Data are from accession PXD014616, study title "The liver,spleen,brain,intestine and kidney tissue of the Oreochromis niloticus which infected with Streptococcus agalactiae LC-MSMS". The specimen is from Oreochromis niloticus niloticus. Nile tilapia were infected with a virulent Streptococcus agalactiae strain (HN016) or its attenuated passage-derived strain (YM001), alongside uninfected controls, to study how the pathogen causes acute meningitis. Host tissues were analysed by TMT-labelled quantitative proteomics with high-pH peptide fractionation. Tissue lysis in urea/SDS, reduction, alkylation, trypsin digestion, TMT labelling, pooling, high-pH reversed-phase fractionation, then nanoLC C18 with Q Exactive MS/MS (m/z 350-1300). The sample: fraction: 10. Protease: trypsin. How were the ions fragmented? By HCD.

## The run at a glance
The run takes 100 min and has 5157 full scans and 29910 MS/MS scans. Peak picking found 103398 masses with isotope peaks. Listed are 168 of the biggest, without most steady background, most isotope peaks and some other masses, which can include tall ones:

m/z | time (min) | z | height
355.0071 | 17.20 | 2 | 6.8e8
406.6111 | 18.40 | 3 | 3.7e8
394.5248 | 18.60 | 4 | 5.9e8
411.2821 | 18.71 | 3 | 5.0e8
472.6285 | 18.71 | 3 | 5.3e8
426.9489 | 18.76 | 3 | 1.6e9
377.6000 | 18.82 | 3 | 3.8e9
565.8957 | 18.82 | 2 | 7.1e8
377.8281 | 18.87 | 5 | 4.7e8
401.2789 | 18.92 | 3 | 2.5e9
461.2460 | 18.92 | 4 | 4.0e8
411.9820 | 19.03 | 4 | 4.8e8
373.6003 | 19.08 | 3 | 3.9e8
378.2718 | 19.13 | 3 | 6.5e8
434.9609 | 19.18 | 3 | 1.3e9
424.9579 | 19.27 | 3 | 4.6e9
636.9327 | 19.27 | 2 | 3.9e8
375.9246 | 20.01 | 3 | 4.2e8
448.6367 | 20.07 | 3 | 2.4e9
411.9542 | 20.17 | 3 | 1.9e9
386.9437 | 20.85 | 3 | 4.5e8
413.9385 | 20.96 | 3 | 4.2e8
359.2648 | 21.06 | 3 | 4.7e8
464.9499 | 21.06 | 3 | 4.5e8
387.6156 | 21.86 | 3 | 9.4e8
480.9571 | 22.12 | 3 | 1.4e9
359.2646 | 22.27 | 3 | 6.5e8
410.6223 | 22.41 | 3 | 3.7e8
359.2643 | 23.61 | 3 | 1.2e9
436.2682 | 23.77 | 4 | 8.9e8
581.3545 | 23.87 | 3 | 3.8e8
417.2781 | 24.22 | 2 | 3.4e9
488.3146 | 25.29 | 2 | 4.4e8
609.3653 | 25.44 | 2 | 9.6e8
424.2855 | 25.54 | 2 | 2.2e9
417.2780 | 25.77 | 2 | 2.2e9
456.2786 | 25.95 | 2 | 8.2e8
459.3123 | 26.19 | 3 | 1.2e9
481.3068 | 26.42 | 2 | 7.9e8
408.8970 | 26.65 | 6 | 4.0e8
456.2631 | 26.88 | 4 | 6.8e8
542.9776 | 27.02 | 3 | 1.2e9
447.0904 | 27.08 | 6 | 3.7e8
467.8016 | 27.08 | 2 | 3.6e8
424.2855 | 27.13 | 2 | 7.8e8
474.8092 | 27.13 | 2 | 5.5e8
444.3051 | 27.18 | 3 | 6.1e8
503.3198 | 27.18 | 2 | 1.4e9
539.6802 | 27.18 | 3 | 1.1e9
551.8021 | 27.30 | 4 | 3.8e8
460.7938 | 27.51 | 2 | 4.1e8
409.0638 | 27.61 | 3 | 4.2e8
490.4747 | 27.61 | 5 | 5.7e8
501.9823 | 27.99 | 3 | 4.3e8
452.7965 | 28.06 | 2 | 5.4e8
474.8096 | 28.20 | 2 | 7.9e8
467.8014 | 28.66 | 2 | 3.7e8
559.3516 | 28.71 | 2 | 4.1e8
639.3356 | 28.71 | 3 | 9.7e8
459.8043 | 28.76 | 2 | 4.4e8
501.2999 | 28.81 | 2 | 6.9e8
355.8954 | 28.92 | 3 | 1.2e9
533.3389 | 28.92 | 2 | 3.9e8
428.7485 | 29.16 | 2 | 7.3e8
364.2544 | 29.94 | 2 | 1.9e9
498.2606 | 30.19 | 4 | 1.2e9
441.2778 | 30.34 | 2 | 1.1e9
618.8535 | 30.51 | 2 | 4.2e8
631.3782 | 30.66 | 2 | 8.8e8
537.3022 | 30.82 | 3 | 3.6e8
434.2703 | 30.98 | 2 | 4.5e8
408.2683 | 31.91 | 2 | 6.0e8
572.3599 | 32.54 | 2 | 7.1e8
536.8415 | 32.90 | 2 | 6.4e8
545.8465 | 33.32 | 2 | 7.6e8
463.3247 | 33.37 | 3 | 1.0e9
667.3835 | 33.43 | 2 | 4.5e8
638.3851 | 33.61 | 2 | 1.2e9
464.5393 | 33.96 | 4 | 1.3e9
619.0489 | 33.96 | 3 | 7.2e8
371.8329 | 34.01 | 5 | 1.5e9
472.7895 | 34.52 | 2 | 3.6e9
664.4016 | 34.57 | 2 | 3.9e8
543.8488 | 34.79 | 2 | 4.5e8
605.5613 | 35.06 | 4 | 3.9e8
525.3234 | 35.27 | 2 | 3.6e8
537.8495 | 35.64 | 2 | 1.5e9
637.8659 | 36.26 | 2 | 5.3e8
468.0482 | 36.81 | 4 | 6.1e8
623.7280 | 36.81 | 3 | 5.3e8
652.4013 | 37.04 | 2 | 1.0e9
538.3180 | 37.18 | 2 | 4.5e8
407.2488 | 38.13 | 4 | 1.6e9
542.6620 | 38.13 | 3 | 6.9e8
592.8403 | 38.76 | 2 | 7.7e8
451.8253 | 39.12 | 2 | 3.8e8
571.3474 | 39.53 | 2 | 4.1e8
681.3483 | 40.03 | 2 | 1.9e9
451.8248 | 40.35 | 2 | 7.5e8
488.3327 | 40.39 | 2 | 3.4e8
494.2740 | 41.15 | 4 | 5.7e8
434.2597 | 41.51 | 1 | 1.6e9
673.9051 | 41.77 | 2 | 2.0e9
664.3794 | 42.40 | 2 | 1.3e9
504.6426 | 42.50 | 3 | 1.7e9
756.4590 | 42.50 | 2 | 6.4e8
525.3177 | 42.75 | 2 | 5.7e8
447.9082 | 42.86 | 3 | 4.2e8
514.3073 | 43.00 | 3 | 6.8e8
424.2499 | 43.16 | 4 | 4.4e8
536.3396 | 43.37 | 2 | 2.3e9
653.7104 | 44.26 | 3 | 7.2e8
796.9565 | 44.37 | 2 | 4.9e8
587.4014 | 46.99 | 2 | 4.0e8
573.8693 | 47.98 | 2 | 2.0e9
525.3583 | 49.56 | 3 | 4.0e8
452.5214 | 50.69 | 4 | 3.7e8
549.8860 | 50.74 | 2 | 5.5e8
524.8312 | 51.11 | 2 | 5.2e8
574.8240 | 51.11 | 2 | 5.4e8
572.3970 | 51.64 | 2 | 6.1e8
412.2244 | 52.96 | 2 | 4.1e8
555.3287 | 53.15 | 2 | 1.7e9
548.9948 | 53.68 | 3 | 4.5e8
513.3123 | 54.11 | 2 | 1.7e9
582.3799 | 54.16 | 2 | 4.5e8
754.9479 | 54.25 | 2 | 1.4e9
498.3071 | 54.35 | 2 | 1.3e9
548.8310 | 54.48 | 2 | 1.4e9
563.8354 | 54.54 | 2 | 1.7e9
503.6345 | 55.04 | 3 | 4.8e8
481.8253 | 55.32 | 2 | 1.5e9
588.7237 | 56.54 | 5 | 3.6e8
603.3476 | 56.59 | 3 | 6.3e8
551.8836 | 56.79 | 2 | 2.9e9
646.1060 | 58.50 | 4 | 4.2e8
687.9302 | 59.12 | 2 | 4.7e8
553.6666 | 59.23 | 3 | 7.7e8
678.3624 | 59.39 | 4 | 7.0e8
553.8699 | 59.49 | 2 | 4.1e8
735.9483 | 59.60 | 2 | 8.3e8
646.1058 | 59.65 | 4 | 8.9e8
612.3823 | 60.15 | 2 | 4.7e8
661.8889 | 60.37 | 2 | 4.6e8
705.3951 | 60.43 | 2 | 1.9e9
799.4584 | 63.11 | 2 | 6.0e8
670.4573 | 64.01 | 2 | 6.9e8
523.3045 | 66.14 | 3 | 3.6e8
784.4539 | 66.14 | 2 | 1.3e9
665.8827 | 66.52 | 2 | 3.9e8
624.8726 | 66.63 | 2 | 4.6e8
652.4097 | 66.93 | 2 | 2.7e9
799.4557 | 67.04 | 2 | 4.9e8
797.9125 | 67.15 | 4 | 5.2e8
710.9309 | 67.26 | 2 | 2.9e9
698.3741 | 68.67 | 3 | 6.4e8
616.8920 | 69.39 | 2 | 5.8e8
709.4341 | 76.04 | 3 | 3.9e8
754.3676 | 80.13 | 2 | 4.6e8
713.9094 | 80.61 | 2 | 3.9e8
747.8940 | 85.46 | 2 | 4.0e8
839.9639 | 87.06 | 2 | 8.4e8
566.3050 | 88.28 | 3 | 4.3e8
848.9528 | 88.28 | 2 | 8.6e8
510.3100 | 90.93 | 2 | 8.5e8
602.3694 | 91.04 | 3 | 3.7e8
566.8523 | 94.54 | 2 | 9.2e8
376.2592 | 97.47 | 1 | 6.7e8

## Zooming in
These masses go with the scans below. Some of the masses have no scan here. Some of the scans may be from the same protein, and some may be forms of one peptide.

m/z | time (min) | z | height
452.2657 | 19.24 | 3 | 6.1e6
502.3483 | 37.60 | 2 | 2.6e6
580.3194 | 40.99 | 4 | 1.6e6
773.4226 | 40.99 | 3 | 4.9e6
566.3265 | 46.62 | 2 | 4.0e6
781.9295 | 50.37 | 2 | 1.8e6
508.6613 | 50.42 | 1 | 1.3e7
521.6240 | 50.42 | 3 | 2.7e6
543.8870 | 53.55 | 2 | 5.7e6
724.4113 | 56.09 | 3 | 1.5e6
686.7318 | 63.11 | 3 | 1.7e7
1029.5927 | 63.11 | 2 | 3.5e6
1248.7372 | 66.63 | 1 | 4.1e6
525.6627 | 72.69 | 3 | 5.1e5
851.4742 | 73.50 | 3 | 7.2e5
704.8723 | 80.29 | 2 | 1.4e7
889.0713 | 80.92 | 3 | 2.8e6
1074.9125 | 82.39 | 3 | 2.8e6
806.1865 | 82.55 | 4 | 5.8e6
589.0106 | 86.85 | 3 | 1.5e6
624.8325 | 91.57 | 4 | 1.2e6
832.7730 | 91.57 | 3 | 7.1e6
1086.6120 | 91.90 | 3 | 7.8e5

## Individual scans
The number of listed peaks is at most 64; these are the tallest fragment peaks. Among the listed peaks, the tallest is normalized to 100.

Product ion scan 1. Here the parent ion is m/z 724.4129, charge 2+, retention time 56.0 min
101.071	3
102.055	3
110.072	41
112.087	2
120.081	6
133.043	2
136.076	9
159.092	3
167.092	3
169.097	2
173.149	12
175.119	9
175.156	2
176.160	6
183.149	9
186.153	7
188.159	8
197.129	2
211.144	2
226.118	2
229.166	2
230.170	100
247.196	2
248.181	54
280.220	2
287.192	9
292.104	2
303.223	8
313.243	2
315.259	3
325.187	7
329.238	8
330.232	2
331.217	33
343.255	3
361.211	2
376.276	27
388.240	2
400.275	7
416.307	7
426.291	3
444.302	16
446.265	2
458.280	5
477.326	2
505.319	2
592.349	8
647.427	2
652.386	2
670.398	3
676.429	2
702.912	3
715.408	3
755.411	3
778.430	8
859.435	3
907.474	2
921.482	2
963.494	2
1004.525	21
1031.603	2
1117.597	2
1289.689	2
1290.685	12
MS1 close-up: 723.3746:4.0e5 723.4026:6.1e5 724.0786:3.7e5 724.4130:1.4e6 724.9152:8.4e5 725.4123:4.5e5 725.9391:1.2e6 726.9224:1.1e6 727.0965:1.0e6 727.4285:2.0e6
Likeliest peptide: (+229.16)-TLPEWSEK(+229.16)
Estimated probability: 98%
Protein: Spartin (SPART, I3JDP4)
Matched peaks: y1 (376.276) | y2 (505.319) | y3 (592.349) | y4 (778.430) | y5 (907.474) | y6 (1004.525) | b1 (331.217) | b2 (444.302) | b4 (670.398) | b2-H2O (426.291) | b4-H2O (652.386) | a1 (303.223) | a2 (416.307) | precursor-H2O^2+ (715.408) | imm(E) (102.055) | imm(W) (159.092) | tag ion (230.170)

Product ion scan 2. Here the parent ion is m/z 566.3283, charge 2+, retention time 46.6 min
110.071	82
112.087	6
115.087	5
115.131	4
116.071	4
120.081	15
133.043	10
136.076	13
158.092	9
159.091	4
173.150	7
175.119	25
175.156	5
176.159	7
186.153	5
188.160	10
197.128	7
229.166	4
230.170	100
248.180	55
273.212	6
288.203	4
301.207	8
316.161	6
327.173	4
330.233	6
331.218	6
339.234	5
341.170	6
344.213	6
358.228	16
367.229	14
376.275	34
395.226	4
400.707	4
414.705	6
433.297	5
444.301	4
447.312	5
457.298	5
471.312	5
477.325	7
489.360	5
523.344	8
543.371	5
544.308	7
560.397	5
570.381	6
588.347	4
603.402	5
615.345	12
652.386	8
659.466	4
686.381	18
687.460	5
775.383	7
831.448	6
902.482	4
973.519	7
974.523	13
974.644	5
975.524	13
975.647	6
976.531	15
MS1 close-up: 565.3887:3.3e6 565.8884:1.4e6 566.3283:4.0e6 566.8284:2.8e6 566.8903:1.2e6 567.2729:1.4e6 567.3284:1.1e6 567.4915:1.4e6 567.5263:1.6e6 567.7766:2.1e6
Likeliest peptide: (+229.16)-AGWAAIGTR
Estimated probability: 85%
Alternative assignments: other (confidence 15%)
Protein: Galactocerebrosidase (GALC, A0A669E2B0)
Matched peaks: y1 (175.119) | y6 (588.347) | y8 (831.448) | b1 (301.207) | b2 (358.228) | b3 (544.308) | b4 (615.345) | b5 (686.381) | y1-NH3 (158.092) | y3-NH3 (316.161) | a1 (273.212) | a2 (330.233) | imm(R-NH3) (112.087) | imm(W) (159.091) | tag ion (230.170)

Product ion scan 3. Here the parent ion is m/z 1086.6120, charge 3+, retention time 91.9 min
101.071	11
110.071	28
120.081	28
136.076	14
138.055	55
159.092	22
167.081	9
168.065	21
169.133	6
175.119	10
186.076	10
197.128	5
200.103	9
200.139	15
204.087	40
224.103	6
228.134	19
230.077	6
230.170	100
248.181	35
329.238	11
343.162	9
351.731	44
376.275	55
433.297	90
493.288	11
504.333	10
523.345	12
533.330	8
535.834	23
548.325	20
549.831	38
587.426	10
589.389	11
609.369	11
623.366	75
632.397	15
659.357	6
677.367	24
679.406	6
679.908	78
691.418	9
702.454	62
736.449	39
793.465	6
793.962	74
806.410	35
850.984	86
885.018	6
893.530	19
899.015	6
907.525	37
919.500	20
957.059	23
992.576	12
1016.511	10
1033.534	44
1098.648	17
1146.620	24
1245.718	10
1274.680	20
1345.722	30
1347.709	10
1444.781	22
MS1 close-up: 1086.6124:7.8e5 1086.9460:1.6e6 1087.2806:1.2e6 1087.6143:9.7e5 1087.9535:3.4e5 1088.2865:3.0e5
Likeliest peptide: (+229.16)-K(+229.16)DPEGLFLLDNIVAQINIEEDGK(+229.16)
Estimated probability: 99%
Protein: Plasma retinol-binding protein II (RBP4, A0A669EA05)
Matched peaks: y1 (376.275) | y2 (433.297) | y3 (548.325) | y4 (677.367) | y5 (806.410) | y6 (919.500) | y7 (1033.534) | y8 (1146.620) | y9 (1274.680) | y10 (1345.722) | y11 (1444.781) | b1 (587.426) | b2 (702.454) | b2^2+ (351.731) | b5^2+ (493.288) | b6 (1098.648) | b6^2+ (549.831) | b7 (1245.718) | b7^2+ (623.366) | b8^2+ (679.908) | b9^2+ (736.449) | b10^2+ (793.962) | b11^2+ (850.984) | b12^2+ (907.525) | b13^2+ (957.059) | b14^2+ (992.576) | y4-H2O (659.357) | y7-NH3 (1016.511) | b12-NH3^2+ (899.015) | internal AQ (200.103) | internal NI-CO (200.139) | internal NI (228.134) | internal DN (230.077) | internal LDN (343.162) | imm(Q) (101.071) | imm(F) (120.081) | tag ion (230.170)

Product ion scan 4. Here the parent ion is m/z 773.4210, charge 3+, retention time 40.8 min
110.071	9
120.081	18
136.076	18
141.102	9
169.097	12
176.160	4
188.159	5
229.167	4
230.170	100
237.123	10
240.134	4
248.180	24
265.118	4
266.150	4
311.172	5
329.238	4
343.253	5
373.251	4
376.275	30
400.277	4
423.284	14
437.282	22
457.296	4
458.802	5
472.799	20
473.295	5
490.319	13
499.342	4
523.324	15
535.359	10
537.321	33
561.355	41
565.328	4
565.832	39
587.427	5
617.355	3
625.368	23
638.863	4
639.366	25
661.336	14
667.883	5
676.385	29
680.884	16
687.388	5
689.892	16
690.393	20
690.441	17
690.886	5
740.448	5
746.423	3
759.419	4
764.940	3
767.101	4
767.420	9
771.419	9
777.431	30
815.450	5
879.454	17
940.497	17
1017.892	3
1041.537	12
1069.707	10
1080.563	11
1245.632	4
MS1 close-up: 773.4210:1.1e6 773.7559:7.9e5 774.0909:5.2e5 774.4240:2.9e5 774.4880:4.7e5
Likeliest peptide: (+229.16)-K(+229.16)TGQAEGFTYTDANK(+229.16)
Estimated probability: 99%
Protein: Cytochrome c (LOC100692041, A0A669EPW0)
Matched peaks: y1 (376.275) | y2 (490.319) | y3 (561.355) | y4 (676.385) | y5 (777.431) | y6 (940.497) | y7 (1041.537) | y9 (1245.632) | b1 (587.427) | b3^2+ (373.251) | b4^2+ (437.282) | b5^2+ (472.799) | b6^2+ (537.321) | b7^2+ (565.832) | b8^2+ (639.366) | b9^2+ (689.892) | b10^2+ (771.419) | b12^2+ (879.454) | y2-NH3 (473.295) | y5-H2O (759.419) | b9-H2O^2+ (680.884) | precursor-H2O^3+ (767.420) | internal TY-CO (237.123) | internal TY (265.118) | imm(F) (120.081) | imm(Y) (136.076) | tag ion (230.170) | b9^2+ M+1 (690.393)

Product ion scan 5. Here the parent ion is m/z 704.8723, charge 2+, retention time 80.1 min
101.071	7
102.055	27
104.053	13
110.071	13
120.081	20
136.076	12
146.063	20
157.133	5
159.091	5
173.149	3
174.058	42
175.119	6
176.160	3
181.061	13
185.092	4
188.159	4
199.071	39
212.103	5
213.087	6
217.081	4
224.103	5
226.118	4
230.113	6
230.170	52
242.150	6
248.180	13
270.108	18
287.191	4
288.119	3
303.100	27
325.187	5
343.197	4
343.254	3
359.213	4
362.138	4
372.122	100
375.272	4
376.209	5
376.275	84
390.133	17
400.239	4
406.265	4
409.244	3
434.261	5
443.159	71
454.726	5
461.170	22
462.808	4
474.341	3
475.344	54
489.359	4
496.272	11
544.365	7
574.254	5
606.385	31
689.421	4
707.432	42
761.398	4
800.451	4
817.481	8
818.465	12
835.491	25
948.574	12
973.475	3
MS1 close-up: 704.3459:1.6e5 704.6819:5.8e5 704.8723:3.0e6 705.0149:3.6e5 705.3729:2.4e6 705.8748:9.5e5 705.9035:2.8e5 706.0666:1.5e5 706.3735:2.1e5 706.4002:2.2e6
Likeliest peptide: (+42.01)-MESAIQTMVK(+229.16)
Estimated probability: 99%
Protein: S100 calcium binding protein U (s100u, I3KUP1)
Matched peaks: y1 (376.275) | y2 (475.344) | y3 (606.385) | y4 (707.432) | y5 (835.491) | y6 (948.574) | b1 (174.058) | b2 (303.100) | b3 (390.133) | b4 (461.170) | b5 (574.254) | y4-H2O (689.421) | y5-H2O (817.481) | y5-NH3 (818.465) | y5-H2O^2+ (409.244) | b3-H2O (372.122) | b4-H2O (443.159) | a1 (146.063) | a3 (362.138) | internal ES-H2O (199.071) | internal QT-H2O (212.103) | internal ES (217.081) | internal QT (230.113) | internal IQ (242.150) | internal ESA-H2O (270.108) | internal ESA (288.119) | internal IQT-H2O (325.187) | internal IQT (343.197) | imm(Q) (101.071) | imm(E) (102.055) | imm(M) (104.053) | tag ion (230.170)

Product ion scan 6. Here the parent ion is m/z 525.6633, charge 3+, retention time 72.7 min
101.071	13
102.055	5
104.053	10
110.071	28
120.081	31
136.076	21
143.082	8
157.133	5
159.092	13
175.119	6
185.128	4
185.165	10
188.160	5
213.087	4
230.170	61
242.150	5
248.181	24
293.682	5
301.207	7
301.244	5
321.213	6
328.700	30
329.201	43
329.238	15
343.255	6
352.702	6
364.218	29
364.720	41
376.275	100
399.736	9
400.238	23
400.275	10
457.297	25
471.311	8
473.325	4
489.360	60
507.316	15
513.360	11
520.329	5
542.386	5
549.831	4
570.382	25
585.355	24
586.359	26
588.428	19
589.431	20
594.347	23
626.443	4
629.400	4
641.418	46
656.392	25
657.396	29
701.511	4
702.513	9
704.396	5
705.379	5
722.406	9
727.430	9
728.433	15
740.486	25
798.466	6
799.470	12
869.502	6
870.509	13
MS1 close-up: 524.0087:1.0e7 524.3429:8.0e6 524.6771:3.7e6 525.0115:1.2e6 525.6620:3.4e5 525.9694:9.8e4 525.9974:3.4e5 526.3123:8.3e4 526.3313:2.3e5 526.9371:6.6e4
Likeliest peptide: (+229.16)-VQLAVLQSMK(+229.16)
Estimated probability: 99%
Protein: Ecm29 proteasome adaptor and scaffold (ECPAS, A0A669EA03)
Matched peaks: y1 (376.275) | y2 (507.316) | y3 (594.347) | y4 (722.406) | b1 (329.238) | b2 (457.297) | b3 (570.382) | b4 (641.418) | b5 (740.486) | y4-H2O (704.396) | y4-NH3 (705.379) | y4-H2O^2+ (352.702) | a1 (301.244) | a3 (542.386) | imm(Q) (101.071) | imm(M) (104.053) | tag ion (230.170)

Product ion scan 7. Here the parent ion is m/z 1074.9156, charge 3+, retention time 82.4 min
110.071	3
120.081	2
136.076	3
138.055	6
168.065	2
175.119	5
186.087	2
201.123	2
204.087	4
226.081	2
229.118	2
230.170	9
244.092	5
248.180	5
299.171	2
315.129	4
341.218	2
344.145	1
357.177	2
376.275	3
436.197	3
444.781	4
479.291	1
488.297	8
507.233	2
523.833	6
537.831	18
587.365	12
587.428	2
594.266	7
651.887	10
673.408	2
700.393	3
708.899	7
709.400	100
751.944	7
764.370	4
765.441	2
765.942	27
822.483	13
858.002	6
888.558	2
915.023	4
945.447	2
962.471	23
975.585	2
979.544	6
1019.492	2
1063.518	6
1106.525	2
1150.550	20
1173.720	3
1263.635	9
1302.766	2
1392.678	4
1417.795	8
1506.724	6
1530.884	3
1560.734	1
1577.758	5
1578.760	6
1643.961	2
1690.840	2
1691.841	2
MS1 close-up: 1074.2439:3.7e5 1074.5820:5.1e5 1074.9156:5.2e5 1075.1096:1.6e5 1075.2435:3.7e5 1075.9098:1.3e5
Likeliest peptide: (+229.16)-K(+229.16)ATESVVEDILANEISTPTGISATC(+57.02)R isolated at M+2
Estimated probability: 99%
Protein: Thymopoietin b (tmpob, A0A669CIM1)
Matched peaks: y1 (175.119) | y3 (436.197) | y4 (507.233) | y5 (594.266) | y7 (764.370) | y9 (962.471) | y10 (1063.518) | y11 (1150.550) | y12 (1263.635) | y13 (1392.678) | y14 (1506.724) | y15 (1577.758) | y16 (1690.840) | b1 (587.428) | b4 (888.558) | b4^2+ (444.781) | b5 (975.585) | b5^2+ (488.297) | b6^2+ (537.831) | b7 (1173.720) | b7^2+ (587.365) | b8 (1302.766) | b8^2+ (651.887) | b9 (1417.795) | b9^2+ (709.400) | b10 (1530.884) | b10^2+ (765.942) | b11 (1643.961) | b11^2+ (822.483) | b12^2+ (858.002) | b13^2+ (915.023) | b14^2+ (979.544) | y9-NH3 (945.447) | y15-NH3 (1560.734) | b5-H2O^2+ (479.291) | b9-H2O^2+ (700.393) | internal AN (186.087) | internal IS (201.123) | internal NE-H2O (226.081) | internal VE (229.118) | internal NE (244.092) | internal LAN (299.171) | internal ANE (315.129) | internal VED (344.145) | internal NEI (357.177) | tag ion (230.170) | y15 M+1 (1578.760) | y16 M+1 (1691.841)

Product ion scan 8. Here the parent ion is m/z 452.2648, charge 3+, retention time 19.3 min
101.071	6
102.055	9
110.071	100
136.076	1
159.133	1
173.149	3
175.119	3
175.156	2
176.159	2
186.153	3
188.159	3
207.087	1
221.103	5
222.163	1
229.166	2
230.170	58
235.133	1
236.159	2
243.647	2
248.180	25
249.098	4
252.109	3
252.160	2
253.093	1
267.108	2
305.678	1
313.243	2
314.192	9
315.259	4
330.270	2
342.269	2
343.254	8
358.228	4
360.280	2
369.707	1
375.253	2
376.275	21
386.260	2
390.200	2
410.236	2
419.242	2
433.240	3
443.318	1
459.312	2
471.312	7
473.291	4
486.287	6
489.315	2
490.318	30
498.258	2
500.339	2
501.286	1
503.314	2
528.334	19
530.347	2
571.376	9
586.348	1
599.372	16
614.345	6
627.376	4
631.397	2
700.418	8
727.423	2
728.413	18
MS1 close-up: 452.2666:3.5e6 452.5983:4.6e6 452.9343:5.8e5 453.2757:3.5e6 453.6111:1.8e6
Likeliest peptide: (+229.16)-LQGAEHNK(+229.16)
Estimated probability: 99%
Protein: Dynein light intermediate chain (DYNC1LI2, I3J4P1)
Matched peaks: y1 (376.275) | y2 (490.318) | y3 (627.376) | y3^2+ (314.192) | b1 (343.254) | b2 (471.312) | b3 (528.334) | b4 (599.372) | b5 (728.413) | b6^2+ (433.240) | y2-NH3 (473.291) | y3-NH3^2+ (305.678) | y4-H2O^2+ (369.707) | y7-NH3^2+ (498.258) | a1 (315.259) | a2 (443.318) | a3 (500.339) | a4 (571.376) | a5 (700.418) | internal EH-H2O (249.098) | internal HN (252.109) | internal EH (267.108) | imm(Q) (101.071) | imm(E) (102.055) | imm(H) (110.071) | tag ion (230.170)

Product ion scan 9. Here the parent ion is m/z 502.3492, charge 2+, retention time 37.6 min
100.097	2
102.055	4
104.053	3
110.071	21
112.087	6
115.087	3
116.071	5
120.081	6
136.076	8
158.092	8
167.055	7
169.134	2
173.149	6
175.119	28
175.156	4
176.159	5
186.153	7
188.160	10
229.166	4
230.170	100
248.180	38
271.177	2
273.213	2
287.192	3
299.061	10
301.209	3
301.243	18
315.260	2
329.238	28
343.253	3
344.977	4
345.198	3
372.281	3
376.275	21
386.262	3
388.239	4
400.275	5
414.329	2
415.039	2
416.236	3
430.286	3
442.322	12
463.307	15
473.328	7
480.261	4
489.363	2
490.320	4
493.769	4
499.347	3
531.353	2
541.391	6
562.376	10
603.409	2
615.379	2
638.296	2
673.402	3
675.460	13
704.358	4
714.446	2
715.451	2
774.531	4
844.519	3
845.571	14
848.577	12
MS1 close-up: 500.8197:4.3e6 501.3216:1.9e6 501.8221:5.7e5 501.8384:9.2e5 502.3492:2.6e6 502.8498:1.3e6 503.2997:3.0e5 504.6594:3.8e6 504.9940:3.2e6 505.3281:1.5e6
Likeliest peptide: no confident match

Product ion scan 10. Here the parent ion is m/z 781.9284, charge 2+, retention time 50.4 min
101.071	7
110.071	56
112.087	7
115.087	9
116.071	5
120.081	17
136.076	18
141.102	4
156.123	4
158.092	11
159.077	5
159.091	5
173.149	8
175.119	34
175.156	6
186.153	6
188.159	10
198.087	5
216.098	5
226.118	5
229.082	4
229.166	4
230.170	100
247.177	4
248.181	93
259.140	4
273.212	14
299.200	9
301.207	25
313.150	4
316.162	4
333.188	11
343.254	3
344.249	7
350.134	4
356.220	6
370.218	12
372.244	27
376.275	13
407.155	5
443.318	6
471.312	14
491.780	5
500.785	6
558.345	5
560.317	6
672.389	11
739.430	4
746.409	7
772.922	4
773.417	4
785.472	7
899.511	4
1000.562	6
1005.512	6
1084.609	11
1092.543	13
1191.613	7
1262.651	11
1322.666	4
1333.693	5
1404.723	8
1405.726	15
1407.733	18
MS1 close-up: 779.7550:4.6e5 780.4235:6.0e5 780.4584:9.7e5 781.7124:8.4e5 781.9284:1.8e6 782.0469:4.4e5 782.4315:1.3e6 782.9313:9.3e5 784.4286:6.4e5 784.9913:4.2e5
Likeliest peptide: (+229.16)-AAVSGGINTVMGTR
Estimated probability: 99%
Protein: Perilipin (plin3, I3JAM0)
Matched peaks: y1 (175.119) | y3 (333.188) | y10 (1005.512) | y11 (1092.543) | y12 (1191.613) | y13 (1262.651) | b1 (301.207) | b2 (372.244) | b3 (471.312) | b4 (558.345) | b6 (672.389) | b7 (785.472) | b8 (899.511) | b9 (1000.562) | y1-NH3 (158.092) | y2-NH3 (259.140) | y3-NH3 (316.162) | a1 (273.212) | a2 (344.249) | a3 (443.318) | precursor-H2O^2+ (772.922) | precursor-NH3^2+ (773.417) | imm(R-NH3) (112.087) | tag ion (230.170)

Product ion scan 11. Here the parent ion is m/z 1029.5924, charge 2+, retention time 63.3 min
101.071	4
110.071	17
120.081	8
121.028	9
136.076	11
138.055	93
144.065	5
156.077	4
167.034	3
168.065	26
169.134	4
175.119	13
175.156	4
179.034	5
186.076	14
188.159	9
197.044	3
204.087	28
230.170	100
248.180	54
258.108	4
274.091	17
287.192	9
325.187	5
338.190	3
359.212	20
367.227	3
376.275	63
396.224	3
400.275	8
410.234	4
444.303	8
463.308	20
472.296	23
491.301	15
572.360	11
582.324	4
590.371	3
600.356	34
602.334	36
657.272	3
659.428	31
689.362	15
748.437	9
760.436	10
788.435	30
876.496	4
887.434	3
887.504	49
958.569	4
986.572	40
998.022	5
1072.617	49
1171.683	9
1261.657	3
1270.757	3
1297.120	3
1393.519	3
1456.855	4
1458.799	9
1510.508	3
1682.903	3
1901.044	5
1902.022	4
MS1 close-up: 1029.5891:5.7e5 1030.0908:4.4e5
Likeliest peptide: (+229.16)-GLSDSVVVPVQSAVDK(+229.16)
Estimated probability: 99%
Protein: Thymopoietin b (tmpob, A0A669CIM1)
Matched peaks: y1 (376.275) | y2 (491.301) | y3 (590.371) | y5 (748.437) | y6 (876.496) | y8 (1072.617) | y9 (1171.683) | y10 (1270.757) | y12 (1456.855) | b1 (287.192) | b2 (400.275) | b4 (602.334) | b5 (689.362) | b6 (788.435) | b7 (887.504) | b8 (986.572) | b15 (1682.903) | y3-H2O (572.360) | a6 (760.436) | a8 (958.569) | internal PVQ (325.187) | internal PVQSAV (582.324) | imm(Q) (101.071) | tag ion (230.170)

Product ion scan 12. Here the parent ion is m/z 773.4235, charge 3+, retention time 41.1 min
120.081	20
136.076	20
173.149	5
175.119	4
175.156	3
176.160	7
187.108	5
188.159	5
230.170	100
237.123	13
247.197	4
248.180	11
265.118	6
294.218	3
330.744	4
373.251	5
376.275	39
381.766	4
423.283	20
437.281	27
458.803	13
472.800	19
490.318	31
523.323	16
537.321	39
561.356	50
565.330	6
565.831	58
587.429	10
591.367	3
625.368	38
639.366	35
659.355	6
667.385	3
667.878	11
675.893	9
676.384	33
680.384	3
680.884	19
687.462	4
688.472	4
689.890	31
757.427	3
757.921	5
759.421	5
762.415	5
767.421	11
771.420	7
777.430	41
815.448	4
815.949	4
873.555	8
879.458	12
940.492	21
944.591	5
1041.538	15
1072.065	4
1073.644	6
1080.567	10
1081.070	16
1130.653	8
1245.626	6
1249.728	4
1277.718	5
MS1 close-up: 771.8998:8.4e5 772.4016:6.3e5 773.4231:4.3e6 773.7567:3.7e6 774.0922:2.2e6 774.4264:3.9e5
The same precursor as scan 4 and at about the same time. The peaks in common include that scan's y1, y2, y3, y4, y5, y6, y7 and y9.
Likeliest peptide: (+229.16)-K(+229.16)TGQAEGFTYTDANK(+229.16)
Estimated probability: 99%
Protein: Cytochrome c (LOC100692041, A0A669EPW0)
Matched peaks: y1 (376.275) | y2 (490.318) | y3 (561.356) | y4 (676.384) | y5 (777.430) | y6 (940.492) | y7 (1041.538) | y9 (1245.626) | b1 (587.429) | b1^2+ (294.218) | b2 (688.472) | b3^2+ (373.251) | b4 (873.555) | b4^2+ (437.281) | b5 (944.591) | b5^2+ (472.800) | b6 (1073.644) | b6^2+ (537.321) | b7 (1130.653) | b7^2+ (565.831) | b8 (1277.718) | b8^2+ (639.366) | b9^2+ (689.890) | b10^2+ (771.420) | b12^2+ (879.458) | y4-NH3 (659.355) | y5-H2O (759.421) | b9-H2O^2+ (680.884) | b10-H2O^2+ (762.415) | a8 (1249.728) | precursor-H2O^3+ (767.421) | internal TY-CO (237.123) | internal TY (265.118) | imm(F) (120.081) | imm(Y) (136.076) | tag ion (230.170)

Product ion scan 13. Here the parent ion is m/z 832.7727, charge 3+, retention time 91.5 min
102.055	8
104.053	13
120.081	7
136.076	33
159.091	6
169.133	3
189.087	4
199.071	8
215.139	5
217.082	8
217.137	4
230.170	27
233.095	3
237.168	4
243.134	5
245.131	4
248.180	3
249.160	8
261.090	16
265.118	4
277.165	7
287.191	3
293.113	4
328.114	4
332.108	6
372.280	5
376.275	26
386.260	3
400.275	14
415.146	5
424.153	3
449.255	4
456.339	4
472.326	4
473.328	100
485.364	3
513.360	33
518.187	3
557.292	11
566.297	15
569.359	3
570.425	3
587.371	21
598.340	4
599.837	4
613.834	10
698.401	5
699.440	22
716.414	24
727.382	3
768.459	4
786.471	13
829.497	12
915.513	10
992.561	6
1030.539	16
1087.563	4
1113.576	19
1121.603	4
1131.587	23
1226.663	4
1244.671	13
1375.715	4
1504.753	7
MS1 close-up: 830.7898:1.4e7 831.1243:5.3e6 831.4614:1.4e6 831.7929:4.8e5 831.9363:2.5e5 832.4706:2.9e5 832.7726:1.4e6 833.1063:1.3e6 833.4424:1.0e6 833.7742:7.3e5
Likeliest peptide: (+229.16)-GIIWSEDTLMEYLENPK(+229.16)
Estimated probability: 99%
Protein: Cytochrome c (LOC100692041, A0A669EPW0)
Matched peaks: y1 (376.275) | y2 (473.328) | y2^2+ (237.168) | y3 (587.371) | y4 (716.414) | y5 (829.497) | y6 (992.561) | y7 (1121.603) | b1 (287.191) | b2 (400.275) | b3 (513.360) | b4 (699.440) | b5 (786.471) | b6 (915.513) | b7 (1030.539) | b8 (1131.587) | b9 (1244.671) | b10 (1375.715) | b11 (1504.753) | y3-H2O (569.359) | y4-H2O (698.401) | b5-H2O (768.459) | b8-H2O (1113.576) | b9-H2O (1226.663) | a2 (372.280) | a3 (485.364) | internal SE-CO (189.087) | internal SE-H2O (199.071) | internal TL (215.139) | internal SE (217.082) | internal LM-CO (217.137) | internal ME-CO (233.095) | internal LE (243.134) | internal LM (245.131) | internal ME (261.090) | internal EY-CO (265.118) | internal EY (293.113) | internal SED (332.108) | internal MEY (424.153) | internal WSED (518.187) | imm(E) (102.055) | imm(M) (104.053) | imm(Y) (136.076) | imm(W) (159.091) | tag ion (230.170)

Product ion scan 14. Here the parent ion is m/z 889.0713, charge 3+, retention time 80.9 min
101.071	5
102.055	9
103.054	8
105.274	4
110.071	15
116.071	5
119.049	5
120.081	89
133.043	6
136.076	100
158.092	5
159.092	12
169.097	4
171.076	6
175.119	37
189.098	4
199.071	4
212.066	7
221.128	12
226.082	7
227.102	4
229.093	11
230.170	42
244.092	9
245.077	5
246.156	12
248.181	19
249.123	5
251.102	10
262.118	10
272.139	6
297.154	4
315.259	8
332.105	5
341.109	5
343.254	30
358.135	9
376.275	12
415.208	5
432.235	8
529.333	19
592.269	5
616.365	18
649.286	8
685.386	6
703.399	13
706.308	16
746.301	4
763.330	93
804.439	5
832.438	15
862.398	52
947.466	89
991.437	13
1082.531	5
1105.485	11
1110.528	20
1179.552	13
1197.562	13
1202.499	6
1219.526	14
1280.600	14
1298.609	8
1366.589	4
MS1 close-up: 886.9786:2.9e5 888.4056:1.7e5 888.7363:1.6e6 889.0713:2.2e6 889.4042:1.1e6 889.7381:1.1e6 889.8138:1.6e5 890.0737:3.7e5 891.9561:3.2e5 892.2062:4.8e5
Likeliest peptide: (+229.16)-LWSSEDYSTFNNEVGGGC(+57.02)WAR isolated at M+1
Estimated probability: 99%
Protein: Galactocerebrosidase (GALC, A0A669E2B0)
Matched peaks: y1 (175.119) | y2 (246.156) | y3 (432.235) | y4 (592.269) | y5 (649.286) | y6 (706.308) | y7 (763.330) | y8 (862.398) | y9 (991.437) | y10 (1105.485) | y11 (1219.526) | y12 (1366.589) | b1 (343.254) | b2 (529.333) | b3 (616.365) | b4 (703.399) | b5 (832.438) | b6 (947.466) | b7 (1110.528) | b8 (1197.562) | b9 (1298.609) | y1-NH3 (158.092) | y3-NH3 (415.208) | y7-NH3 (746.301) | y11-NH3 (1202.499) | b4-H2O (685.386) | b8-H2O (1179.552) | b9-H2O (1280.600) | a1 (315.259) | a5 (804.439) | a7 (1082.531) | internal TF-CO (221.128) | internal NE-H2O (226.082) | internal NN (229.093) | internal NE (244.092) | internal ED (245.077) | internal TF (249.123) | internal YS (251.102) | internal FN (262.118) | internal GGGC(+57.02) (332.105) | internal NNE (358.135) | imm(E) (102.055) | imm(F) (120.081) | imm(C(cam)) (133.043) | imm(Y) (136.076) | imm(W) (159.092) | tag ion (230.170)

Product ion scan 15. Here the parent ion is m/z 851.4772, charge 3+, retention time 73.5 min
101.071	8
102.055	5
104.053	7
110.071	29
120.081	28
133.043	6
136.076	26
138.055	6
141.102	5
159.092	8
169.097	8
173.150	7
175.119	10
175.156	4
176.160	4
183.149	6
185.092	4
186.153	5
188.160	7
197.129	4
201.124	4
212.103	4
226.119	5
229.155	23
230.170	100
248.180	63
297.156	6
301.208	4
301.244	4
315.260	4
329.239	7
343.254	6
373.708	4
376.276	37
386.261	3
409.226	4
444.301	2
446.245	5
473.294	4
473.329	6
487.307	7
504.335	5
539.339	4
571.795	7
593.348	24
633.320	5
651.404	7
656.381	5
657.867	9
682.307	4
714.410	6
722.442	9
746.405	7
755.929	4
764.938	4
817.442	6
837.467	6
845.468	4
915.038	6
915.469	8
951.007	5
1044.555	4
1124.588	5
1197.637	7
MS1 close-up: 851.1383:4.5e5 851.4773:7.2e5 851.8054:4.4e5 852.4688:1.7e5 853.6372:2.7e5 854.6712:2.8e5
Likeliest peptide: (+229.16)-SEGIK(+229.16)PDELTWDAFQK(+229.16) isolated at M+1
Estimated probability: 99%
Protein: 1-phosphatidylinositol 4,5-bisphosphate phosphodiesterase (PLCB3, I3K795)
Matched peaks: y1 (376.276) | y2 (504.335) | y3 (651.404) | y4 (722.442) | y5 (837.467) | y7 (1124.588) | b2 (446.245) | b5^2+ (487.307) | b7^2+ (593.348) | b8^2+ (657.867) | b9^2+ (714.410) | b10^2+ (764.938) | b13^2+ (951.007) | b10-H2O^2+ (755.929) | precursor-NH3^3+ (845.468) | imm(Q) (101.071) | imm(E) (102.055) | imm(F) (120.081) | imm(W) (159.092) | tag ion (230.170)

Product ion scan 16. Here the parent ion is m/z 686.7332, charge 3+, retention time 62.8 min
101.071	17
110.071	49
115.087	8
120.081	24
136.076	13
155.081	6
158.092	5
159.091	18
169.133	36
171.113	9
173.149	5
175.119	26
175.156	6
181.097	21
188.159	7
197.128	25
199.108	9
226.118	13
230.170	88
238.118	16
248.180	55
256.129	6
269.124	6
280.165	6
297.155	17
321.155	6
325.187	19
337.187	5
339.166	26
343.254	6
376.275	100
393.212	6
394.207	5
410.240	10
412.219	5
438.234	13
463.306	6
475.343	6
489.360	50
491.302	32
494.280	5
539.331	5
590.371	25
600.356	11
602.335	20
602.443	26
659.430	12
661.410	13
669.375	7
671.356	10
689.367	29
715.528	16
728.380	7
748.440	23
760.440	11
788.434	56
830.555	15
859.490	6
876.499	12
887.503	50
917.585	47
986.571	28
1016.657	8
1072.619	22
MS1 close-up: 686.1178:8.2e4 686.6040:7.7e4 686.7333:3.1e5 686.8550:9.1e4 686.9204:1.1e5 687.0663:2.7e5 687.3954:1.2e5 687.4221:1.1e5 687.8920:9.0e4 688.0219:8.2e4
The same neutral mass as scan 11, at another charge and at about the same time. The peaks in common include scan 11's b7, b8, y1, y2, y3, y5, y6 and y8.
Likeliest peptide: (+229.16)-GLSDSVVVPVQSAVDK(+229.16)
Estimated probability: 99%
Protein: Thymopoietin b (tmpob, A0A669CIM1)
Matched peaks: y1 (376.275) | y2 (491.302) | y3 (590.371) | y4 (661.410) | y5 (748.440) | y6 (876.499) | y8 (1072.619) | b4 (602.335) | b5 (689.367) | b6 (788.434) | b7 (887.503) | b8 (986.571) | b5-H2O (671.356) | a6 (760.440) | internal PVQ (325.187) | internal PVQS (412.219) | imm(Q) (101.071) | tag ion (230.170)

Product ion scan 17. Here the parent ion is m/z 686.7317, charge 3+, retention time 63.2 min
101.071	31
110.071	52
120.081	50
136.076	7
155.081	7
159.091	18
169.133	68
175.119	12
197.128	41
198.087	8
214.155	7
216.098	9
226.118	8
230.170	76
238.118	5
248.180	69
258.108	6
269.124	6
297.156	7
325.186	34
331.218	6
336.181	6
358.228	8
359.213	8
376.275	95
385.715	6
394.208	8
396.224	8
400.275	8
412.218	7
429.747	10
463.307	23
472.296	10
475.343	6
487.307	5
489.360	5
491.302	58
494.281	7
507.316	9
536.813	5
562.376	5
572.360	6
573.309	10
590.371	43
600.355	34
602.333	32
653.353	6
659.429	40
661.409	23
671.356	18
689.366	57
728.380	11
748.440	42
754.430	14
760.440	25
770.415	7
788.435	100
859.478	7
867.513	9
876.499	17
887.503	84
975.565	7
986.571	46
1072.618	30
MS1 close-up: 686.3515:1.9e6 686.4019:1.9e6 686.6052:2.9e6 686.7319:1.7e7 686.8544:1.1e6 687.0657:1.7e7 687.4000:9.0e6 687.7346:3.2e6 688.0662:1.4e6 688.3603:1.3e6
The same neutral mass as scan 11, in a different charge state and at about the same time. Recurring here: scan 11's b7, b8, y1, y2, y3, y5, y6 and y8.
Likeliest peptide: (+229.16)-GLSDSVVVPVQSAVDK(+229.16)
Estimated probability: 99%
Protein: Thymopoietin b (tmpob, A0A669CIM1)
Matched peaks: y1 (376.275) | y2 (491.302) | y3 (590.371) | y4 (661.409) | y5 (748.440) | y6 (876.499) | y7 (975.565) | y8 (1072.618) | y8^2+ (536.813) | b2 (400.275) | b3 (487.307) | b4 (602.333) | b5 (689.366) | b6 (788.435) | b7 (887.503) | b8 (986.571) | y3-H2O (572.360) | y6-NH3 (859.478) | y6-H2O^2+ (429.747) | b5-H2O (671.356) | a6 (760.440) | internal VP-CO (169.133) | internal VP (197.128) | internal QS-H2O (198.087) | internal QS (216.098) | internal PVQ (325.186) | internal PVQS (412.218) | imm(Q) (101.071) | tag ion (230.170)

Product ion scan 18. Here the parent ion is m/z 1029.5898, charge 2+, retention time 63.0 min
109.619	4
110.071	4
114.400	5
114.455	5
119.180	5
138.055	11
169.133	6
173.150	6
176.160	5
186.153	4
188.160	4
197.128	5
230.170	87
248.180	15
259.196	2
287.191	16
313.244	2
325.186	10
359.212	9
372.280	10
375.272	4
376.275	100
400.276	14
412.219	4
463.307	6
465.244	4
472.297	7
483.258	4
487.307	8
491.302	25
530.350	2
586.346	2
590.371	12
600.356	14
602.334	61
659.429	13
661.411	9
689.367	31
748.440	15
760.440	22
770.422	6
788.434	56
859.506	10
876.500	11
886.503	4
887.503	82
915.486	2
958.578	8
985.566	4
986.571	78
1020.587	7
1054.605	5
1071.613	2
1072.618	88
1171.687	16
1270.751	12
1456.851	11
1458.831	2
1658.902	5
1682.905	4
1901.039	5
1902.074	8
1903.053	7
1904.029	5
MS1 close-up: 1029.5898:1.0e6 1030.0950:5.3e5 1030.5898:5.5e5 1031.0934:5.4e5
The same precursor as scan 11 and at about the same time. Recurring here: that scan's y2, y3, y5, y6, y8, y9, y10 and y12.
Likeliest peptide: (+229.16)-GLSDSVVVPVQSAVDK(+229.16)
Estimated probability: 99%
Protein: Thymopoietin b (tmpob, A0A669CIM1)
Matched peaks: y1 (376.275) | y2 (491.302) | y3 (590.371) | y4 (661.411) | y5 (748.440) | y6 (876.500) | y8 (1072.618) | y9 (1171.687) | y9^2+ (586.346) | y10 (1270.751) | y12 (1456.851) | y14 (1658.902) | y15^2+ (886.503) | b1 (287.191) | b2 (400.276) | b3 (487.307) | b4 (602.334) | b5 (689.367) | b6 (788.434) | b7 (887.503) | b8 (986.571) | b15 (1682.905) | y8-H2O (1054.605) | b6-H2O (770.422) | a1 (259.196) | a2 (372.280) | a6 (760.440) | a7 (859.506) | a8 (958.578) | precursor-H2O^2+ (1020.587) | internal VP-CO (169.133) | internal VP (197.128) | internal PVQ (325.186) | internal PVQS (412.219) | internal PVQSA (483.258) | tag ion (230.170)

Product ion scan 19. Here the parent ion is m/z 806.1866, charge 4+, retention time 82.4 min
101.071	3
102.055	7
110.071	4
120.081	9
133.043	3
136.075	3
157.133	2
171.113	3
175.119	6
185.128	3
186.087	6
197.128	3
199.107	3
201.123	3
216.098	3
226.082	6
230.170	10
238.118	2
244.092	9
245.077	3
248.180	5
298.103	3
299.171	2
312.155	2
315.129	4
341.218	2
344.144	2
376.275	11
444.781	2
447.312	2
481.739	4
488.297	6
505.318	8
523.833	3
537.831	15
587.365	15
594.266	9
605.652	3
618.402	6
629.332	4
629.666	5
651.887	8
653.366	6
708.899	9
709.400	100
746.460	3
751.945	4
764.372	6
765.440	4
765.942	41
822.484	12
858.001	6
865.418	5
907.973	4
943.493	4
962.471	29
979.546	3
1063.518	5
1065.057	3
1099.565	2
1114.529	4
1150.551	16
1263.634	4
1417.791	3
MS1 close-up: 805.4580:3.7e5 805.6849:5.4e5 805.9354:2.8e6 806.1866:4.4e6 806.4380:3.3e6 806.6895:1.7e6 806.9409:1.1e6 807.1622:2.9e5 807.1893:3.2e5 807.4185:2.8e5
Likeliest peptide: (+229.16)-K(+229.16)ATESVVEDILANEISTPTGISATC(+57.02)R isolated at M+1
Estimated probability: 99%
Protein: Thymopoietin b (tmpob, A0A669CIM1)
Matched peaks: y1 (175.119) | y5 (594.266) | y7 (764.372) | y8 (865.418) | y9 (962.471) | y9^2+ (481.739) | y10 (1063.518) | y11 (1150.551) | y12 (1263.634) | b4^2+ (444.781) | b5^2+ (488.297) | b6^2+ (537.831) | b7^2+ (587.365) | b8^2+ (651.887) | b9 (1417.791) | b9^2+ (709.400) | b10^2+ (765.942) | b11^2+ (822.484) | b12^2+ (858.001) | b14^2+ (979.546) | internal LA-CO (157.133) | internal GI (171.113) | internal LA (185.128) | internal AN (186.087) | internal TP (199.107) | internal IS (201.123) | internal NE-CO (216.098) | internal NE-H2O (226.082) | internal NE (244.092) | internal ED (245.077) | internal LAN (299.171) | internal ANE (315.129) | internal VED (344.144) | imm(E) (102.055) | imm(C(cam)) (133.043) | tag ion (230.170)

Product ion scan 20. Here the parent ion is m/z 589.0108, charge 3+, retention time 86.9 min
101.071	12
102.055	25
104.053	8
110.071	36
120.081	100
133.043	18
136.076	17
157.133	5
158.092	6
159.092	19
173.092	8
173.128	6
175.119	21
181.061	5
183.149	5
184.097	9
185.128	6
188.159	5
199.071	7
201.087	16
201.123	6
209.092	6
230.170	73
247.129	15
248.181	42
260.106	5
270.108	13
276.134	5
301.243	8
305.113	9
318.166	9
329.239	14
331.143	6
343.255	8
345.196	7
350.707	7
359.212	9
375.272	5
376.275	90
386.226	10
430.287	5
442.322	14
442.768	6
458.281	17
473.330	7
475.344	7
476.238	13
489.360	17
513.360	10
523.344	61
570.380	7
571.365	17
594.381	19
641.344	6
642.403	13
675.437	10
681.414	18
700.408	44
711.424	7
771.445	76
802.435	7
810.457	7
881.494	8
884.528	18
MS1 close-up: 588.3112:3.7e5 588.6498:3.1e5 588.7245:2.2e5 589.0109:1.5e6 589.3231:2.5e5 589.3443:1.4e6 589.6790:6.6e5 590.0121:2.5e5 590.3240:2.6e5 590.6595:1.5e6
Likeliest peptide: (+229.16)-EVIEAIAESAFK(+229.16)
Estimated probability: 99%
Protein: 1-phosphatidylinositol 4,5-bisphosphate phosphodiesterase (PLCB3, I3K795)
Matched peaks: y1 (376.275) | y2 (523.344) | y3 (594.381) | y4 (681.414) | y5 (810.457) | y6 (881.494) | b1 (359.212) | b2 (458.281) | b3 (571.365) | b4 (700.408) | b5 (771.445) | b6 (884.528) | a2 (430.287) | internal AI-CO (157.133) | internal EA-CO (173.092) | internal AI (185.128) | internal EA (201.087) | imm(E) (102.055) | imm(F) (120.081) | tag ion (230.170)

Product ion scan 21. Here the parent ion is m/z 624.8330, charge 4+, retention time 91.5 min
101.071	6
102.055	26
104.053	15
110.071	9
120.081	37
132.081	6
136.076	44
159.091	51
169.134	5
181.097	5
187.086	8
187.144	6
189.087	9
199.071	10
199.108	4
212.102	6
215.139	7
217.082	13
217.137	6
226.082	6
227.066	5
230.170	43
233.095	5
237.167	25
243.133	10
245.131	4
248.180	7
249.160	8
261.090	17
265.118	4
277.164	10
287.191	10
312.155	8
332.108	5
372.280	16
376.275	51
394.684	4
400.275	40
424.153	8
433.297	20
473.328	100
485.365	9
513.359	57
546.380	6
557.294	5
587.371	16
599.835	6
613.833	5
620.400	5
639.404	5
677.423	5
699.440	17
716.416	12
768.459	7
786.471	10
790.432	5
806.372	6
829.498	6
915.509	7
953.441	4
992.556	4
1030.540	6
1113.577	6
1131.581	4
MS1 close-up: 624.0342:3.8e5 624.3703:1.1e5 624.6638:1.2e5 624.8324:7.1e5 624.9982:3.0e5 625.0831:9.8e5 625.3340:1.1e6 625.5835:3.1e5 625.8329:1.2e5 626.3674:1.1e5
The same neutral mass as scan 13, at another charge and at about the same time. Recurring here: scan 13's b8, y1, y2, y2^2+, y3, y4, y5 and y6.
Likeliest peptide: (+229.16)-GIIWSEDTLMEYLENPK(+229.16)
Estimated probability: 99%
Protein: Cytochrome c (LOC100692041, A0A669EPW0)
Matched peaks: y1 (376.275) | y2 (473.328) | y2^2+ (237.167) | y3 (587.371) | y4 (716.416) | y5 (829.498) | y6 (992.556) | b1 (287.191) | b2 (400.275) | b3 (513.359) | b4 (699.440) | b5 (786.471) | b6 (915.509) | b7 (1030.540) | b8 (1131.581) | b5-H2O (768.459) | b8-H2O (1113.577) | a2 (372.280) | a3 (485.365) | internal TL-CO (187.144) | internal SE-CO (189.087) | internal SE-H2O (199.071) | internal NP (212.102) | internal TL (215.139) | internal SE (217.082) | internal LM-CO (217.137) | internal ME-CO (233.095) | internal LE (243.133) | internal LM (245.131) | internal ME (261.090) | internal SED (332.108) | internal MEY (424.153) | imm(E) (102.055) | imm(M) (104.053) | imm(Y) (136.076) | imm(W) (159.091) | tag ion (230.170)

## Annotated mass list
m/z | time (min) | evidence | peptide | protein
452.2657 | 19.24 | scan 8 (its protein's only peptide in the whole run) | (+229.16)-LQGAEHNK(+229.16) | DYNC1LI2 (rests on one peptide)
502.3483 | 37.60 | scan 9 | unknown | -
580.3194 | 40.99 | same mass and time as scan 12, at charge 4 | (+229.16)-K(+229.16)TGQAEGFTYTDANK(+229.16) | Cytochrome c (A0A669EPW0)
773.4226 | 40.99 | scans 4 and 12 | (+229.16)-K(+229.16)TGQAEGFTYTDANK(+229.16) | Cytochrome c (A0A669EPW0)
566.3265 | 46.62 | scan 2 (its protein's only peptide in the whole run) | (+229.16)-AGWAAIGTR | GALC (rests on one peptide)
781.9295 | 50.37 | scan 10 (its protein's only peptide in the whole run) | (+229.16)-AAVSGGINTVMGTR | plin3 (rests on one peptide)
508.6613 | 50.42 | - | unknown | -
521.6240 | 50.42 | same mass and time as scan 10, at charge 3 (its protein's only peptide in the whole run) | (+229.16)-AAVSGGINTVMGTR | plin3 (rests on one peptide)
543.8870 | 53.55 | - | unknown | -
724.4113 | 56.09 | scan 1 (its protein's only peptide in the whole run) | (+229.16)-TLPEWSEK(+229.16) | SPART (rests on one peptide)
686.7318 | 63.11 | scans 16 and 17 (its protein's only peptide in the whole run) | (+229.16)-GLSDSVVVPVQSAVDK(+229.16) | tmpob (rests on one peptide)
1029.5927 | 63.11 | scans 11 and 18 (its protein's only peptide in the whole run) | (+229.16)-GLSDSVVVPVQSAVDK(+229.16) | tmpob (rests on one peptide)
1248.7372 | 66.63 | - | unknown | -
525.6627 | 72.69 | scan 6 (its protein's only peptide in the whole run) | (+229.16)-VQLAVLQSMK(+229.16) | ECPAS (rests on one peptide)
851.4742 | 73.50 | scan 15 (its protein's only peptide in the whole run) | (+229.16)-SEGIK(+229.16)PDELTWDAFQK(+229.16) isolated at M+1 | PLCB3 (rests on one peptide)
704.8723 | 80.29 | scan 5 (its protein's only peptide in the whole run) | (+42.01)-MESAIQTMVK(+229.16) | s100u (rests on one peptide)
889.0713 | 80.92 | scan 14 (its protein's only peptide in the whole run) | (+229.16)-LWSSEDYSTFNNEVGGGC(+57.02)WAR isolated at M+1 | GALC (rests on one peptide)
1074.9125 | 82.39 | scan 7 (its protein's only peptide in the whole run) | (+229.16)-K(+229.16)ATESVVEDILANEISTPTGISATC(+57.02)R isolated at M+2 | tmpob (rests on one peptide)
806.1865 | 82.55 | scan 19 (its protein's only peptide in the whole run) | (+229.16)-K(+229.16)ATESVVEDILANEISTPTGISATC(+57.02)R isolated at M+1 | tmpob (rests on one peptide)
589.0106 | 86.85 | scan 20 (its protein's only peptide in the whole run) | (+229.16)-EVIEAIAESAFK(+229.16) | PLCB3 (rests on one peptide)
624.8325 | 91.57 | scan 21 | (+229.16)-GIIWSEDTLMEYLENPK(+229.16) | Cytochrome c (A0A669EPW0)
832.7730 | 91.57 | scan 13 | (+229.16)-GIIWSEDTLMEYLENPK(+229.16) | Cytochrome c (A0A669EPW0)
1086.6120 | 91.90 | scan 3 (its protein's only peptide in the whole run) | (+229.16)-K(+229.16)DPEGLFLLDNIVAQINIEEDGK(+229.16) | RBP4 (rests on one peptide)

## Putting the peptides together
- Scans 2 and 14: 2 peptides of Galactocerebrosidase (GALC, A0A669E2B0). These scans cover residues 252-272 and 642-650 of its 665 residues.
- Scans 4, 12, 13 and 21: 2 peptides of Cytochrome c (LOC100692041, A0A669EPW0). These scans cover residues 43-57 and 60-76 of its 107 residues.
- Scans 7, 11, 16, 17, 18 and 19: 2 peptides of Thymopoietin b (tmpob, A0A669CIM1). These scans cover residues 217-242 and 332-347 of its 365 residues.
- Scans 15 and 20: 2 peptides of 1-phosphatidylinositol 4,5-bisphosphate phosphodiesterase (PLCB3, I3K795). These scans cover residues 209-224 and 400-411 of its 1261 residues.